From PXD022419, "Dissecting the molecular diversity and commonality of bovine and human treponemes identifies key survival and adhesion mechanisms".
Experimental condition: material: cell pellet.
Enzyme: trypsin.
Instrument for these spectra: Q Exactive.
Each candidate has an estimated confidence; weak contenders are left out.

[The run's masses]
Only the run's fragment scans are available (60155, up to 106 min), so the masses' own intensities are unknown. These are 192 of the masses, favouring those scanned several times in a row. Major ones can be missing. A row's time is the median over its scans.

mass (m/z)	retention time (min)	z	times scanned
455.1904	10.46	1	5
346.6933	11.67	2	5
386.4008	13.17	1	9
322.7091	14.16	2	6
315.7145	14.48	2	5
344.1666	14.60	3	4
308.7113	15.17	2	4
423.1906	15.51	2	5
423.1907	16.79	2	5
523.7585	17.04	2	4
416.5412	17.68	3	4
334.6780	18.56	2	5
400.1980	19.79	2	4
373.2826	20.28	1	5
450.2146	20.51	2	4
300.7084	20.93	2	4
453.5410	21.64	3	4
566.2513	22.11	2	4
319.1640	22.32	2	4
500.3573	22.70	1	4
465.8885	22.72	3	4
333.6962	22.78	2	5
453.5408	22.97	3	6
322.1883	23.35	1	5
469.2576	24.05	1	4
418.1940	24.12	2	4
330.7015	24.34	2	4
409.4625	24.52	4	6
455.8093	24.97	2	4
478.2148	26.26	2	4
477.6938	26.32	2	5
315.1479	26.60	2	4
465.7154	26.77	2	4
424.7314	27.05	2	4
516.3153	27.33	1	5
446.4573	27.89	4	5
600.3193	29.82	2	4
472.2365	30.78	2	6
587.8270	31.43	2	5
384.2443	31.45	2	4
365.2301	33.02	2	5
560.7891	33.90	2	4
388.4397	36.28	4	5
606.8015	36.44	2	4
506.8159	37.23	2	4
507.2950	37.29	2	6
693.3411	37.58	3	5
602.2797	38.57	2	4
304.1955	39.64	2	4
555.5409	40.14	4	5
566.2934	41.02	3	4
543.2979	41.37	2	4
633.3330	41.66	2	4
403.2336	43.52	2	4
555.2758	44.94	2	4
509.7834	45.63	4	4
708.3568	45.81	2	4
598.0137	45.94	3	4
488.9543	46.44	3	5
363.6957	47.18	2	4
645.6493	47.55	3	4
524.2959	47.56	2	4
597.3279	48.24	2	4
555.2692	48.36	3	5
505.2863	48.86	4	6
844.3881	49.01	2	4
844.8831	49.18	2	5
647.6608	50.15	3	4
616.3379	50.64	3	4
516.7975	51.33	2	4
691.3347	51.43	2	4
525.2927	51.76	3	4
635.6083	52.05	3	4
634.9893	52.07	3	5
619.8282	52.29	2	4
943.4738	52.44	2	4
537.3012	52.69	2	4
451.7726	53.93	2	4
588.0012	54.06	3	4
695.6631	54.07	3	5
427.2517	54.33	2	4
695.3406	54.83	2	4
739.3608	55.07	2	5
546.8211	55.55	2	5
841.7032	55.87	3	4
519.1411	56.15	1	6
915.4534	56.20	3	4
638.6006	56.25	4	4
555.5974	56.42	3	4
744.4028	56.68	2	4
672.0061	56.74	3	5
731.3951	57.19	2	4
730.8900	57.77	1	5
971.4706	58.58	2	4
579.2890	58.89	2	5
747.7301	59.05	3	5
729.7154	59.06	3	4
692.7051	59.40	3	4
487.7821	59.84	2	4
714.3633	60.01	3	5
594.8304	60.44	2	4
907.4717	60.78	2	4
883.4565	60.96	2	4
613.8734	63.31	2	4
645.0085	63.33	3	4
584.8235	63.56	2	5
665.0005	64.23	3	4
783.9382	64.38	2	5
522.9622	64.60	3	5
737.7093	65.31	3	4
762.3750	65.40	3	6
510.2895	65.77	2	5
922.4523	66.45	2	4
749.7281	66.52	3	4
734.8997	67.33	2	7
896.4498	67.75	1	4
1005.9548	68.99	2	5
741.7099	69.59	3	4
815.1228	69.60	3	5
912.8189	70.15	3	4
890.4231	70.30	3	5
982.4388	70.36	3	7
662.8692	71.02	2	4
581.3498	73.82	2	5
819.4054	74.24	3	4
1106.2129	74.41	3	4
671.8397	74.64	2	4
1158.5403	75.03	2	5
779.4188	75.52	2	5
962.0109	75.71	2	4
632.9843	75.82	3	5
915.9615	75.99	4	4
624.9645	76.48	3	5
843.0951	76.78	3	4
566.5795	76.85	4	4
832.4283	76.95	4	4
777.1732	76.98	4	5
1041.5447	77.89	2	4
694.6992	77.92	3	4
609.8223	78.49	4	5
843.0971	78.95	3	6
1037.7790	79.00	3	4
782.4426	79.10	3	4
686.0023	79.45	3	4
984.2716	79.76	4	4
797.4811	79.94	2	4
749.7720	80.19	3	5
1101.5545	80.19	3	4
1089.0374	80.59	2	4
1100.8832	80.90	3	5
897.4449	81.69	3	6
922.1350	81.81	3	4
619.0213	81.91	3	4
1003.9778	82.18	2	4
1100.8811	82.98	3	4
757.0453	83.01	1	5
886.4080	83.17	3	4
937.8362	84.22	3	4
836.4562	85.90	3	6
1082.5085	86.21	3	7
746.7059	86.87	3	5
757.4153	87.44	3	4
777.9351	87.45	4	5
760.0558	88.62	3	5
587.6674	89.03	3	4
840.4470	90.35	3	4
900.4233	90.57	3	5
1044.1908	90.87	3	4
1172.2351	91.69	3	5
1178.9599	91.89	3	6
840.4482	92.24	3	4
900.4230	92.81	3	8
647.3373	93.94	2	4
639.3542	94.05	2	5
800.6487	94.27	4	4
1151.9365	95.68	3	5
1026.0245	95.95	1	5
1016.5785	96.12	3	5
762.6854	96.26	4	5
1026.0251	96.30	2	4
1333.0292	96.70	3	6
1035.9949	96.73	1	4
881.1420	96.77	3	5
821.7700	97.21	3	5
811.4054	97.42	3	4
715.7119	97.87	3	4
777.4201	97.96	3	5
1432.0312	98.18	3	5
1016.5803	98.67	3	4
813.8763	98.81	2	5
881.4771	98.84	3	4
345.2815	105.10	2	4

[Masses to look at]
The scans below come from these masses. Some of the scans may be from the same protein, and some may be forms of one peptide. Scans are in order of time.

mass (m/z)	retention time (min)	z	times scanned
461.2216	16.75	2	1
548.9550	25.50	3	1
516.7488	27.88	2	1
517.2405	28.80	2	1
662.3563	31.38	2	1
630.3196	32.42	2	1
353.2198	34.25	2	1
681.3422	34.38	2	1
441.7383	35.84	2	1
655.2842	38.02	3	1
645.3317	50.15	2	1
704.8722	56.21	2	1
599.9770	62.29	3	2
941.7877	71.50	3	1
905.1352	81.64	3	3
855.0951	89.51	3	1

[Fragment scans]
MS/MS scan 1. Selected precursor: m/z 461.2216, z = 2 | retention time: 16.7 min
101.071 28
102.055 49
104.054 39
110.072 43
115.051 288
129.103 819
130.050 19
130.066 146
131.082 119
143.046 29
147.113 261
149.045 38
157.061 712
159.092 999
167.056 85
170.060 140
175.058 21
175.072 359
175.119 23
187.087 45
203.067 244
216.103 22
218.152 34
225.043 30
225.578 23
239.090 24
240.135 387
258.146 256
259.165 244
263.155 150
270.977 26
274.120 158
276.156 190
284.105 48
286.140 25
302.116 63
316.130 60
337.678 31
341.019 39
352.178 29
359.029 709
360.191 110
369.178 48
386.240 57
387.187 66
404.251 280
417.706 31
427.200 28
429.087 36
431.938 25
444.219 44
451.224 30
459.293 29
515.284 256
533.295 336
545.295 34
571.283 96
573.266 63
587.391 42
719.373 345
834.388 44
What each peak is:
147.113 → y1 +K
276.156 → y2 +E
404.251 → y3 +K
533.295 → y4 +E
719.373 → y5 +W
360.191 → y5++
417.706 → y6++ +D
203.067 → b2 +SD
129.103 → y1-H2O
258.146 → y2-H2O
386.240 → y3-H2O
515.284 → y4-H2O
175.072 → a2
274.120 → internal DW-CO
302.116 → internal DW
316.130 → internal WE
369.178 → internal EKE-H2O
387.187 → internal EKE
573.266 → internal WEKE
102.055 → imm(E)
159.092 → imm(W)
Best match: SDWEKEK [99%]
Protein: Flagellar assembly protein FliH (fliH, A0A0B7GVY6, Treponema phagedenis)

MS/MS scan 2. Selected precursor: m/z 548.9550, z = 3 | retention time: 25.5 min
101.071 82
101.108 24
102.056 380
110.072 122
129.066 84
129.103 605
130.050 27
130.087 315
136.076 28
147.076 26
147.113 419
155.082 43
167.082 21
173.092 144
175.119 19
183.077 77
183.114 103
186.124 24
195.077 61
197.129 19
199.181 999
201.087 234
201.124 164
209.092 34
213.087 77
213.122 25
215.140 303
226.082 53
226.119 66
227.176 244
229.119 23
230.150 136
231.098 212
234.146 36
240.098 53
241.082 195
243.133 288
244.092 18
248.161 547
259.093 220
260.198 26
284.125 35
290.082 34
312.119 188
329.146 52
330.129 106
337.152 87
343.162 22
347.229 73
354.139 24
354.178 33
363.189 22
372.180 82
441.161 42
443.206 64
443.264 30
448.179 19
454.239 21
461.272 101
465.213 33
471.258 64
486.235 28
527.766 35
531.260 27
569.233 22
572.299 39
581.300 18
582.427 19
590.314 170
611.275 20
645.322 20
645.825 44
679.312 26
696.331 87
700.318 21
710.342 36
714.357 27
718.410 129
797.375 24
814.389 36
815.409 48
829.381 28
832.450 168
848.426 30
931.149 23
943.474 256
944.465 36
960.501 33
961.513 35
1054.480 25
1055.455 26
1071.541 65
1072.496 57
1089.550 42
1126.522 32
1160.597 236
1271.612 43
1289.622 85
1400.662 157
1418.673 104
What each peak is:
147.113 → y1 +K
248.161 → y2 +T
347.229 → y3 +V
461.272 → y4 +N
590.314 → y5 +E
718.410 → y6 +K
832.450 → y7 +N
960.501 → y8 +Q
1089.550 → y9 +E
1160.597 → y10 +A
1289.622 → y11 +E
645.322 → y11++
1418.673 → y12 +E
227.176 → b2 +IL
129.103 → y1-H2O
130.087 → y1-NH3
230.150 → y2-H2O
443.264 → y4-H2O
572.299 → y5-H2O
943.474 → y8-NH3
1071.541 → y9-H2O
1271.612 → y11-H2O
1400.662 → y12-H2O
199.181 → a2
173.092 → internal EA-CO
183.077 → internal EA-H2O
183.114 → internal VT-H2O
201.087 → internal EA
201.124 → internal VT
215.140 → internal LE-CO
226.082 → internal EN-H2O
231.098 → internal EE-CO
241.082 → internal EE-H2O
243.133 → internal LE
244.092 → internal EN
259.093 → internal EE
312.119 → internal EEA-H2O
329.146 → internal AEQ
330.129 → internal EEA
343.162 → internal ENV
372.180 → internal LEE
471.258 → internal KENV
101.071 → imm(Q)
101.108 → imm(K)
102.056 → imm(E)
Best match: ILEEAEQNKENVTK [99%]
Protein: Flagellar assembly protein FliH (fliH, A0A0B7GVY6, Treponema phagedenis)

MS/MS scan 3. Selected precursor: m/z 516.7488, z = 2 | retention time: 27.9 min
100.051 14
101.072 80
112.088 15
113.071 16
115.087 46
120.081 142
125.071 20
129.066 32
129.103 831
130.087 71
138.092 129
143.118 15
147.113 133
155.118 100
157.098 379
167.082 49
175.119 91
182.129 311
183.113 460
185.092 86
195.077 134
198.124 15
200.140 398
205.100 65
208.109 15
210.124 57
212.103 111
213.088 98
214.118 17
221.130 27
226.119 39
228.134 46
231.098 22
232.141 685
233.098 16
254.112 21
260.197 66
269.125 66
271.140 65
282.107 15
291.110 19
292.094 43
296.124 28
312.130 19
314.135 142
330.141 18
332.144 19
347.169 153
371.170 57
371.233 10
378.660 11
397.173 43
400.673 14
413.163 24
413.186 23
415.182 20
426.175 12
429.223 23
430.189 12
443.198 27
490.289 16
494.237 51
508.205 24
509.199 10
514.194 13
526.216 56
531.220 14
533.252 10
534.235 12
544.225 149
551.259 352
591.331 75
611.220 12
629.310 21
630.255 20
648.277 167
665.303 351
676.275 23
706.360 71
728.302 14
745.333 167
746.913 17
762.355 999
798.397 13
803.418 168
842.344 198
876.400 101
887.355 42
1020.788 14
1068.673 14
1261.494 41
What each peak is:
175.119 → y1 +R
232.141 → y2 +G
347.169 → y3 +D
494.237 → y4 +F
551.259 → y5 +G
665.303 → y6 +N
762.355 → y7 +P
876.400 → y8 +N
157.098 → b2 +GV
271.140 → b3 +N
330.141 → y3-NH3
533.252 → y5-H2O
534.235 → y5-NH3
648.277 → y6-NH3
745.333 → y7-NH3
430.189 → y8-NH3++
254.112 → b3-NH3
129.103 → a2
212.103 → internal NP
214.118 → internal VN
269.125 → internal PNG
531.220 → internal PNGFD
112.088 → imm(R-NH3)
120.081 → imm(F)
Best match: GVNPNGFDGR [99%]
Protein: Large ribosomal subunit protein uL5 (rplE, A0A0B7GX58, Treponema phagedenis)

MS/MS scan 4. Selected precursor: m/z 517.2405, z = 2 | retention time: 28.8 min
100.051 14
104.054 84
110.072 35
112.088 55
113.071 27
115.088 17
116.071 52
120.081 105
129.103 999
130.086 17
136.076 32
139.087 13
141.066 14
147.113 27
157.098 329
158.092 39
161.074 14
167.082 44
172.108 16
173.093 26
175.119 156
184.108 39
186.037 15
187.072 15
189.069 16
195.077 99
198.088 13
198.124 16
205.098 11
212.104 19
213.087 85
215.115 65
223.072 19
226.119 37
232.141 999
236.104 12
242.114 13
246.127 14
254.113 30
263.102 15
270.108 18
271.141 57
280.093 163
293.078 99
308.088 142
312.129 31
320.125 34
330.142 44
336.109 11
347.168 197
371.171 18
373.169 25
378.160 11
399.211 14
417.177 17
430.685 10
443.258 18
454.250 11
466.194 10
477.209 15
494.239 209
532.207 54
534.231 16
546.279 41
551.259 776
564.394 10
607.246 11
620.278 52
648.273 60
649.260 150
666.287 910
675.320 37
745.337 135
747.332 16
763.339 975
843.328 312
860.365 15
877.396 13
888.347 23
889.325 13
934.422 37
Against scan 3, the neutral mass is about 0.98 Da heavier. Recurring here: scan 3's b2, b3, y1, y2, y3, y4 and y5. Moved by the same mass: that scan's y6 to 666.287, y7 to 763.339.
What each peak is:
175.119 → y1 +R
232.141 → y2 +G
347.168 → y3 +D
494.239 → y4 +F
551.259 → y5 +G
666.287 → y6 +N(deam)
763.339 → y7 +P
157.098 → b2 +GV
271.141 → b3 +N
158.092 → y1-NH3
215.115 → y2-NH3
330.142 → y3-NH3
477.209 → y4-NH3
534.231 → y5-NH3
648.273 → y6-H2O
649.260 → y6-NH3
373.169 → y7-H2O++
430.685 → y8-NH3++
139.087 → b2-H2O
254.113 → b3-NH3
466.194 → b5-NH3
129.103 → a2
184.108 → internal NP-CO
205.098 → internal GF
212.104 → internal NP
213.087 → internal PN(deam)
263.102 → internal FD
270.108 → internal PN(deam)G
320.125 → internal N(deam)GF
417.177 → internal PN(deam)GF
532.207 → internal PN(deam)GFD
112.088 → imm(R-NH3)
120.081 → imm(F)
Best match: GVNPN(deam)GFDGR [99%]
Protein: Large ribosomal subunit protein uL5 (rplE, A0A0B7GX58, Treponema phagedenis)

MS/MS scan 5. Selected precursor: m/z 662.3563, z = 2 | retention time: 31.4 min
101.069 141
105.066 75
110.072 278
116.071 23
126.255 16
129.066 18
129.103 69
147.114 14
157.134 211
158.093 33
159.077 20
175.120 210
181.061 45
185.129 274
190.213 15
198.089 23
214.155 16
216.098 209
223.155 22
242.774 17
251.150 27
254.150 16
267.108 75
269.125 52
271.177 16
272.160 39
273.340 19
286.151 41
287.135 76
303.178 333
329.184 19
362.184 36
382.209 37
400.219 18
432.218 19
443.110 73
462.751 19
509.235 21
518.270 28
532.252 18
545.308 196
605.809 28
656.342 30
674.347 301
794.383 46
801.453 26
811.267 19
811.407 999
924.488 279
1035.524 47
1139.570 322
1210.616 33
What each peak is:
175.120 → y1 +R
303.178 → y2 +Q
432.218 → y3 +E
545.308 → y4 +L
674.347 → y5 +E
811.407 → y6 +H
924.488 → y7 +L
462.751 → y7++
1139.570 → y9 +SQ
1210.616 → y10 +A
605.809 → y10++
185.129 → b2 +IA
272.160 → b3 +S
400.219 → b4 +Q
158.093 → y1-NH3
286.151 → y2-NH3
656.342 → y5-H2O
794.383 → y6-NH3
1035.524 → y8-NH3
518.270 → y8-NH3++
254.150 → b3-H2O
382.209 → b4-H2O
157.134 → a2
159.077 → internal AS
198.089 → internal SQ-H2O
216.098 → internal SQ
223.155 → internal LH-CO
251.150 → internal LH
267.108 → internal HE
269.125 → internal ASQ-H2O
287.135 → internal ASQ
329.184 → internal SQL
509.235 → internal HELE
101.069 → imm(Q)
110.072 → imm(H)
Best match: IASQLHELEQR [99%]
Protein: Flagellar assembly protein FliH (fliH, A0A0B7GVY6, Treponema phagedenis)

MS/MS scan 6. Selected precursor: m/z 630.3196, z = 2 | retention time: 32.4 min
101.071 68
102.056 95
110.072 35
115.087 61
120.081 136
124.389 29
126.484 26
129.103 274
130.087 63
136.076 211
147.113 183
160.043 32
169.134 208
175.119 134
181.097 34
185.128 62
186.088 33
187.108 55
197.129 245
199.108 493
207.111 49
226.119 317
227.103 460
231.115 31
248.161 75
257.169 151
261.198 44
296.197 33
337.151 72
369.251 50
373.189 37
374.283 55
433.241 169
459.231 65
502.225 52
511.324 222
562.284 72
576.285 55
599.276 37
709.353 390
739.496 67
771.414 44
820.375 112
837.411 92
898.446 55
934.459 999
What each peak is:
147.113 → y1 +K
248.161 → y2 +T
433.241 → y4 +GQ
562.284 → y5 +E
709.353 → y6 +F
837.411 → y7 +Q
934.459 → y8 +P
197.129 → b2 +VP
129.103 → y1-H2O
130.087 → y1-NH3
169.134 → a2
186.088 → internal GQ
199.108 → internal PE-CO
226.119 → internal PQ
227.103 → internal PE
373.189 → internal PQF
101.071 → imm(Q)
102.056 → imm(E)
120.081 → imm(F)
Best match: VPEPQFEGQTK [99%]
Protein: DNA gyrase subunit B (gyrB, A0A0B7GWD5, Treponema phagedenis)

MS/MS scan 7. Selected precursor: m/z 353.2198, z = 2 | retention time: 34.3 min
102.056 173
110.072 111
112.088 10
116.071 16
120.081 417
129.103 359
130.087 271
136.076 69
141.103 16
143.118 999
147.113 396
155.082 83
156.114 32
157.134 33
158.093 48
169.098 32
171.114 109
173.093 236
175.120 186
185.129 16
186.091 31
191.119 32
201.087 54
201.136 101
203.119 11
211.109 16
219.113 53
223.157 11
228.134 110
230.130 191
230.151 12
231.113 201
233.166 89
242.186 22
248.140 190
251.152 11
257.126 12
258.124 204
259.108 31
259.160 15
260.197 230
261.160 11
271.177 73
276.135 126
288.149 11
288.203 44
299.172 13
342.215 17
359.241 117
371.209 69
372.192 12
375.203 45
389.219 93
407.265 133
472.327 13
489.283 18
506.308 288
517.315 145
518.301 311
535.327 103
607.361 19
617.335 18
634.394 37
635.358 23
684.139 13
What each peak is:
147.113 → y1 +K
260.197 → y2 +I
407.265 → y3 +F
535.327 → y5 +AG
171.114 → b2 +VA
299.172 → b4 +AG
129.103 → y1-H2O
130.087 → y1-NH3
242.186 → y2-H2O
518.301 → y5-NH3
143.118 → a2
271.177 → a4
233.166 → internal FI-CO
261.160 → internal FI
276.135 → internal AGF
389.219 → internal AGFI
120.081 → imm(F)
Best match: VAAGFIK [85%]
Protein: UDP-N-acetylglucosamine--N-acetylmuramyl-(pentapeptide) pyrophosphoryl-undecaprenol N-acetylglucosamine transferase (murG, A0A0B7GZQ4, Treponema phagedenis)

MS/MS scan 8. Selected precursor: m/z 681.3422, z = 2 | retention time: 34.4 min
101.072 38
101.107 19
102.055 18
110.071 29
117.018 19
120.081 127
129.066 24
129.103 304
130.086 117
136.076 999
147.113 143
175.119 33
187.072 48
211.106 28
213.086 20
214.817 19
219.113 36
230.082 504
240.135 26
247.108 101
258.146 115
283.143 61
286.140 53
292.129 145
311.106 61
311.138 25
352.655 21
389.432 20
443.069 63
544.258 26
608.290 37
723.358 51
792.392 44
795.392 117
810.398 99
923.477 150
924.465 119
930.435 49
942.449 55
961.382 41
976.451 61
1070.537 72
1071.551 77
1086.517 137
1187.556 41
What each peak is: nothing assigned
Best match: none found

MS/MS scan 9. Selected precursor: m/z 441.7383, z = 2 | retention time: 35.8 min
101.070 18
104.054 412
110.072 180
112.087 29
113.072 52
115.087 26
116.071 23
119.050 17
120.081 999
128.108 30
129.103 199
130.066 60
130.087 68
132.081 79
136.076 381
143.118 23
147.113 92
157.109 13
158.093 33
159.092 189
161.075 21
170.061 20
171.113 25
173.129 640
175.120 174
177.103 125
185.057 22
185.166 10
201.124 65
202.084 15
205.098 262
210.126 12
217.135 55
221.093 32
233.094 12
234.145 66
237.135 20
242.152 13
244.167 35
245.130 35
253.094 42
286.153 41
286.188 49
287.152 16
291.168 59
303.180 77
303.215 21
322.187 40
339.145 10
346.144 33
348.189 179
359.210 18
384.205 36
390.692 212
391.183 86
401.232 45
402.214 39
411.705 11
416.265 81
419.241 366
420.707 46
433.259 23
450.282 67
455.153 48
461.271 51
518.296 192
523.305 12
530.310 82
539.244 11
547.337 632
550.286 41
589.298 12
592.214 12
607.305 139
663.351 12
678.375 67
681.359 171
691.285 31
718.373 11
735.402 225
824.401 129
What each peak is:
147.113 → y1 +K
303.215 → y2 +R
450.282 → y3 +F
547.337 → y4 +P
678.375 → y5 +M
735.402 → y6 +G
205.098 → b2 +FG
129.103 → y1-H2O
130.087 → y1-NH3
286.188 → y2-NH3
433.259 → y3-NH3
530.310 → y4-NH3
718.373 → y6-NH3
177.103 → a2
401.232 → internal PFR
104.054 → imm(M)
112.087 → imm(R-NH3)
120.081 → imm(F)
Best match: FGMPFRK [99%]
Protein: Large ribosomal subunit protein uL5 (rplE, A0A0B7GX58, Treponema phagedenis)

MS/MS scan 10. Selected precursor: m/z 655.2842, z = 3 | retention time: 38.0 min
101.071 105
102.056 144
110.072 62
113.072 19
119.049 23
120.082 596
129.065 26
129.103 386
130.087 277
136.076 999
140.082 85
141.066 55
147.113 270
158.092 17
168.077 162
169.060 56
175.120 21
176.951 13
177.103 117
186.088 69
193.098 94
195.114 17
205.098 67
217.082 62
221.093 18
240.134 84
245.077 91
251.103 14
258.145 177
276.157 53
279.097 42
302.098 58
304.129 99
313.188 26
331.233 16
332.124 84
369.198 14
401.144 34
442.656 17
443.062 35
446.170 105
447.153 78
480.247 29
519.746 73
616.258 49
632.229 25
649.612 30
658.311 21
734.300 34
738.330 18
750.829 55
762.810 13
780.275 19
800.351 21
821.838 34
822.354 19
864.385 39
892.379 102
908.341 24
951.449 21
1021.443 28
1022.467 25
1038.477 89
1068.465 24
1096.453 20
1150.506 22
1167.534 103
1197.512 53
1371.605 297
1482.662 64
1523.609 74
What each peak is:
147.113 → y1 +K
276.157 → y2 +E
480.247 → y4 +GF
738.330 → y6 +EE
951.449 → y8 +GR
1038.477 → y9 +S
519.746 → y9++
1167.534 → y10 +E
1371.605 → y12 +GF
750.829 → y13++ +E
186.088 → b2 +QG
129.103 → y1-H2O
130.087 → y1-NH3
258.145 → y2-H2O
1021.443 → y9-NH3
1150.506 → y10-NH3
1482.662 → y13-H2O
168.077 → b2-H2O
169.060 → b2-NH3
332.124 → b3-NH3
446.170 → b4-H2O
447.153 → b4-NH3
632.229 → b6-H2O
780.275 → b7-NH3
908.341 → b8-H2O
734.300 → b13-NH3++
1523.609 → b14-H2O
762.810 → b14-NH3++
101.071 → a1
158.092 → a2
649.612 → p-NH3+++
177.103 → internal GF-CO
193.098 → internal GY-CO
205.098 → internal GF
217.082 → internal ES
221.093 → internal GY
245.077 → internal DE
251.103 → internal YD-CO
279.097 → internal YD
302.098 → internal DEG
102.056 → imm(E)
120.082 → imm(F)
136.076 → imm(Y)
Best match: QGYDEGFESGREEGFEK [99%]
Protein: Flagellar assembly protein FliH (fliH, A0A0B7GVY6, Treponema phagedenis)

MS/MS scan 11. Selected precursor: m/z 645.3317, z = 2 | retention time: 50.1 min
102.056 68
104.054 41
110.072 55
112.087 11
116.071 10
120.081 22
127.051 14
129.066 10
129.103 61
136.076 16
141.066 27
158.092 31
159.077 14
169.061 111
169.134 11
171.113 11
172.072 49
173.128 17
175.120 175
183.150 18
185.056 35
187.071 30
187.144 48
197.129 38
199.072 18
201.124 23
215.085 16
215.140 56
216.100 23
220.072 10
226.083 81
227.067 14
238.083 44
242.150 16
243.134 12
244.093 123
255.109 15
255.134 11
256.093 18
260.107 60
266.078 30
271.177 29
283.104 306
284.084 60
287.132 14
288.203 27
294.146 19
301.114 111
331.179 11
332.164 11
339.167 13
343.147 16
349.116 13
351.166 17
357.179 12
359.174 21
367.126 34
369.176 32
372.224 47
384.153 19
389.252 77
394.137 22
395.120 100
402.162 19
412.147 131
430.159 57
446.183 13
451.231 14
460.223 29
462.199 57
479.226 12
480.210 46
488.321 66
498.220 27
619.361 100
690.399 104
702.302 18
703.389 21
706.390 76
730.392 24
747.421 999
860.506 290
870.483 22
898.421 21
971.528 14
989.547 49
What each peak is:
175.120 → y1 +R
288.203 → y2 +L
389.252 → y3 +T
488.321 → y4 +V
619.361 → y5 +M
690.399 → y6 +A
747.421 → y7 +G
860.506 → y8 +I
989.547 → y9 +E
187.071 → b2 +EG
301.114 → b3 +N
430.159 → b4 +E
158.092 → y1-NH3
271.177 → y2-NH3
372.224 → y3-NH3
730.392 → y7-NH3
971.528 → y9-H2O
169.061 → b2-H2O
283.104 → b3-H2O
412.147 → b4-H2O
102.056 → a1
159.077 → a2
402.162 → a4
129.066 → internal GA
171.113 → internal IG
172.072 → internal GN
173.128 → internal VT-CO
187.144 → internal TL-CO
197.129 → internal TL-H2O
201.124 → internal VT
215.140 → internal TL
216.100 → internal NE-CO
226.083 → internal NE-H2O
242.150 → internal IGA
243.134 → internal EI
244.093 → internal NE
260.107 → internal GAM
332.164 → internal MVT
339.167 → internal NEI-H2O
357.179 → internal NEI
359.174 → internal GAMV
104.054 → imm(M)
112.087 → imm(R-NH3)
Best match: EGNEIGAMVTLR [99%]
Protein: Large ribosomal subunit protein uL5 (rplE, A0A0B7GX58, Treponema phagedenis)

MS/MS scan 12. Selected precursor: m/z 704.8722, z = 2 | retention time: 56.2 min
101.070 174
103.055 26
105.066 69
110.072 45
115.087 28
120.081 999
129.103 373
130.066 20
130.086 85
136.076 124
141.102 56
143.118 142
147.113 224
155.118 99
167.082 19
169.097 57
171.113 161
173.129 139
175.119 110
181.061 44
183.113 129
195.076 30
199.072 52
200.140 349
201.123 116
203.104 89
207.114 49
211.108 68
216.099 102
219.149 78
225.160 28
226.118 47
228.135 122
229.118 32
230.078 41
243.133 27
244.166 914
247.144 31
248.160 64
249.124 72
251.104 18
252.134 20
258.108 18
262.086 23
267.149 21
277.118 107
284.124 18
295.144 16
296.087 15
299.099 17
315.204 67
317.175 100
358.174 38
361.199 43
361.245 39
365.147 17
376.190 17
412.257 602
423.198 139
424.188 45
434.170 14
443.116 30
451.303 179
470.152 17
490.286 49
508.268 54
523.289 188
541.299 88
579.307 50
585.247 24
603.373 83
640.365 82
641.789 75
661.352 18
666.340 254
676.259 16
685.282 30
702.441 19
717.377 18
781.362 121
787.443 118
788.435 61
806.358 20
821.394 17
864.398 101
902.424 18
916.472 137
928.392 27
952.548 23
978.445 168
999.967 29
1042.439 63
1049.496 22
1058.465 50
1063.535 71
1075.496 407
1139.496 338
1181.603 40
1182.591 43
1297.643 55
What each peak is:
147.113 → y1 +K
248.160 → y2 +T
361.245 → y3 +L
490.286 → y4 +E
603.373 → y5 +L
702.441 → y6 +V
1181.603 → y10
228.135 → b2 +NL
129.103 → y1-H2O
130.086 → y1-NH3
211.108 → b2-NH3
902.424 → b8-NH3
200.140 → a2
136.076 → imm(Y)
Best match: NLDNSYVLELTK [90%]
Protein: Flagellar assembly protein FliH (fliH, A0A0B7GVY6, Treponema phagedenis)
Likely also present: ISQENDKSFFEFVEPAPK (3+), giving b2 201.123, y2 244.166, y3 315.204, y4 412.257, y5 541.299, y6 640.365, b9 1049.496, y11 1297.643

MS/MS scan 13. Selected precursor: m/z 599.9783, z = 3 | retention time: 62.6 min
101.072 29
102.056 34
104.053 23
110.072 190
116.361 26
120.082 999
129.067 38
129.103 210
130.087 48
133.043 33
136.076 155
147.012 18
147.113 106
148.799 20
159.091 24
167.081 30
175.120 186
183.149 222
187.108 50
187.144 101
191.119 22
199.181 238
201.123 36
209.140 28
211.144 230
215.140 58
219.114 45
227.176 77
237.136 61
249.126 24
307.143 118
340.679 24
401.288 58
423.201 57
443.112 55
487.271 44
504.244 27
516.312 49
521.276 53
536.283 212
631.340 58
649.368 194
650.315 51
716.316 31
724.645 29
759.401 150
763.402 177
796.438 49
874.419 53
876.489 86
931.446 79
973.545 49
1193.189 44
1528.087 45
What each peak is:
175.120 → y1 +R
401.288 → y3 +IL
516.312 → y4 +D
631.340 → y5 +D
759.401 → y7 +GA
874.419 → y8 +D
931.446 → y9 +G
237.136 → b2 +HV
423.201 → b4 +DA
536.283 → b5 +L
649.368 → b6 +L
796.438 → b7 +F
209.140 → a2
101.072 → internal AG-CO
129.067 → internal AG
191.119 → internal FA-CO
219.114 → internal FA
110.072 → imm(H)
120.082 → imm(F)
Best match: HVDALLFAGDGADDILR [99%]
Protein: Phosphoesterase (FUT82_03695, A0A0B7H294, Treponema phagedenis)
Likely also present: ILPLIETLC(cam)K (2+), giving y1 147.113, b2 227.176, y2 307.143, y4 521.276, y5 650.315, y6 763.402, y7 876.489, y8 973.545

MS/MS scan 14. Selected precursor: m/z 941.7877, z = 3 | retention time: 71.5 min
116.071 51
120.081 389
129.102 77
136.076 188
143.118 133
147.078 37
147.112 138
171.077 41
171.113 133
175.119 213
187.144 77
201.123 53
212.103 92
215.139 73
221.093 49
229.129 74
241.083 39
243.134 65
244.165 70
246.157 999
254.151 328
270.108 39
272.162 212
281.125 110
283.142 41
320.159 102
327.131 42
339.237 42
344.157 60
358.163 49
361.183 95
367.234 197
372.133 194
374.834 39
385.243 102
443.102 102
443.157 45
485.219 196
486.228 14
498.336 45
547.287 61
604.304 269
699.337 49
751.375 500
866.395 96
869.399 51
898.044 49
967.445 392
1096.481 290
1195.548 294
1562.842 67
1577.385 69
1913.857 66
What each peak is:
175.119 → y1 +R
246.157 → y2 +A
361.183 → y3 +D
547.287 → y5 +SV
604.304 → y6 +G
751.375 → y7 +F
866.395 → y8 +D
967.445 → y9 +T
1096.481 → y10 +E
1195.548 → y11 +V
171.113 → b2 +GI
272.162 → b3 +T
385.243 → b4 +I
498.336 → b5 +L
229.129 → y2-NH3
344.157 → y3-NH3
254.151 → b3-H2O
367.234 → b4-H2O
143.118 → a2
244.165 → a3
187.144 → internal IT-CO
212.103 → internal PGG
215.139 → internal IT
243.134 → internal LE
270.108 → internal DPG
327.131 → internal DPGG
358.163 → internal LED
372.133 → internal PGGC(cam)
485.219 → internal PGGC(cam)I
120.081 → imm(F)
Best match: GITILEDTSVDPGGC(cam)IVETDFGSVDAR [99%]
Protein: Flagellar assembly protein FliH (fliH, A0A0B7GVY6, Treponema phagedenis)

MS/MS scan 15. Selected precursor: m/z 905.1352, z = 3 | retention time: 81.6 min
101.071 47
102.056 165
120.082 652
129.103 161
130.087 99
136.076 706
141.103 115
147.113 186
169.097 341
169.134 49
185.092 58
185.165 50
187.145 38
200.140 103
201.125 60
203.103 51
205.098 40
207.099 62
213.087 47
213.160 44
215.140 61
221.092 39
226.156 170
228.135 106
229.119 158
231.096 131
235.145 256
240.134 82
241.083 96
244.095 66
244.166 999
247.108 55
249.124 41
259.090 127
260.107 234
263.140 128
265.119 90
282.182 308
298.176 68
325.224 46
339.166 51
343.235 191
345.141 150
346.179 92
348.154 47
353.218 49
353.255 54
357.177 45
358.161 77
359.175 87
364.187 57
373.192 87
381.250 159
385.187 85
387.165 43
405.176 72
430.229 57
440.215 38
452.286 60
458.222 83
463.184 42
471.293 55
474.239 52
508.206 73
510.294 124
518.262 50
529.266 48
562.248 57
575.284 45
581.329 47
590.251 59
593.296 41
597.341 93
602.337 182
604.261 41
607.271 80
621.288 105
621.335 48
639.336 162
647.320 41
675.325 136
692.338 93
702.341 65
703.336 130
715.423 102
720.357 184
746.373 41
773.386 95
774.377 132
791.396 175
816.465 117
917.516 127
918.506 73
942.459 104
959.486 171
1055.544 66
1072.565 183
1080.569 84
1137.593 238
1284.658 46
What each peak is:
147.113 → y1 +K
244.166 → y2 +P
343.235 → y3 +V
471.293 → y4 +Q
602.337 → y5 +M
715.423 → y6 +I
816.465 → y7 +T
917.516 → y8 +T
1080.569 → y9 +Y
1137.593 → y10 +G
1284.658 → y11 +F
263.140 → b2 +VY
364.187 → b3 +T
607.271 → b5 +EN
720.357 → b6 +I
791.396 → b7 +A
959.486 → b9 +PA
1072.565 → b10 +L
129.103 → y1-H2O
130.087 → y1-NH3
226.156 → y2-H2O
325.224 → y3-H2O
346.179 → b3-H2O
590.251 → b5-NH3
702.341 → b6-H2O
703.336 → b6-NH3
773.386 → b7-H2O
774.377 → b7-NH3
942.459 → b9-NH3
1055.544 → b10-NH3
235.145 → a2
141.103 → internal AP-CO
169.097 → internal AP
185.092 → internal TT-H2O
185.165 → internal LV-CO
187.145 → internal TI-CO
200.140 → internal NI-CO
201.125 → internal VE-CO
203.103 → internal TT
205.098 → internal FG
213.087 → internal TE-H2O
213.160 → internal LV
215.140 → internal TI
221.092 → internal GY
228.135 → internal NI
229.119 → internal VE
231.096 → internal TE
240.134 → internal APA
244.095 → internal EN
247.108 → internal YT-H2O
260.107 → internal MQ
265.119 → internal YT
282.182 → internal IAP
339.166 → internal ENI-H2O
345.141 → internal TEN
353.218 → internal IAPA
357.177 → internal ENI
358.161 → internal VEE
359.175 → internal MQV
373.192 → internal IMQ
381.250 → internal PALV
458.222 → internal TENI
463.184 → internal EEFG
474.239 → internal TIMQ
508.206 → internal YTEN
510.294 → internal PALVE
639.336 → internal PALVEE
101.071 → imm(Q)
102.056 → imm(E)
120.082 → imm(F)
136.076 → imm(Y)
Best match: VYTENIAPALVEEFGYTTIMQVPK [99%]
Protein: Large ribosomal subunit protein uL5 (rplE, A0A0B7GX58, Treponema phagedenis)

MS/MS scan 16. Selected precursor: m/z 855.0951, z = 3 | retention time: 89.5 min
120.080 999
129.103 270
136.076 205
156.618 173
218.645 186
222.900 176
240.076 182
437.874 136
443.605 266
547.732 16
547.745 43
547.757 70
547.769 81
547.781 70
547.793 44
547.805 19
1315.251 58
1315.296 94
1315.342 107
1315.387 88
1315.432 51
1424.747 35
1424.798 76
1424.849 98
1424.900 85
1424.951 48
What each peak is: nothing assigned
Best match: not identified

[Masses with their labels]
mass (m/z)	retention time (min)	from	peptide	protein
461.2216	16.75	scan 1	SDWEKEK	fliH
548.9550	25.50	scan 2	ILEEAEQNKENVTK	fliH
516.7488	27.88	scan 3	GVNPNGFDGR	rplE
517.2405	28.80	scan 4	GVNPN(deam)GFDGR	rplE
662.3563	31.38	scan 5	IASQLHELEQR	fliH
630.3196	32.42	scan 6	VPEPQFEGQTK	gyrB
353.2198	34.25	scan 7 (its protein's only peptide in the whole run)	VAAGFIK	murG (rests on one peptide)
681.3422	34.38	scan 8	unknown	-
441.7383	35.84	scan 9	FGMPFRK	rplE
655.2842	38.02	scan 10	QGYDEGFESGREEGFEK	fliH
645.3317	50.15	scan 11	EGNEIGAMVTLR	rplE
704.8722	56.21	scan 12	NLDNSYVLELTK	fliH
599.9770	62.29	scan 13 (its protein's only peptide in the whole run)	HVDALLFAGDGADDILR	Phosphoesterase (A0A0B7H294) (rests on one peptide)
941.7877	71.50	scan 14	GITILEDTSVDPGGC(cam)IVETDFGSVDAR	fliH
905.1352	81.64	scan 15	VYTENIAPALVEEFGYTTIMQVPK	rplE
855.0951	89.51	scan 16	unknown	-

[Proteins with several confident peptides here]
- Scans 1, 2, 5, 10, 12 and 14: 6 peptides of Flagellar assembly protein FliH (fliH, A0A0B7GVY6, Treponema phagedenis). These scans cover residues 13-24, 58-64, 122-152 and 254-291 of its 309 residues.
- Scans 3, 4, 9, 11 and 15: 4 peptides of Large ribosomal subunit protein uL5 (rplE, A0A0B7GX58, Treponema phagedenis). These scans cover residues 11-34, 85-96, 120-129 and 177-183 of its 183 residues.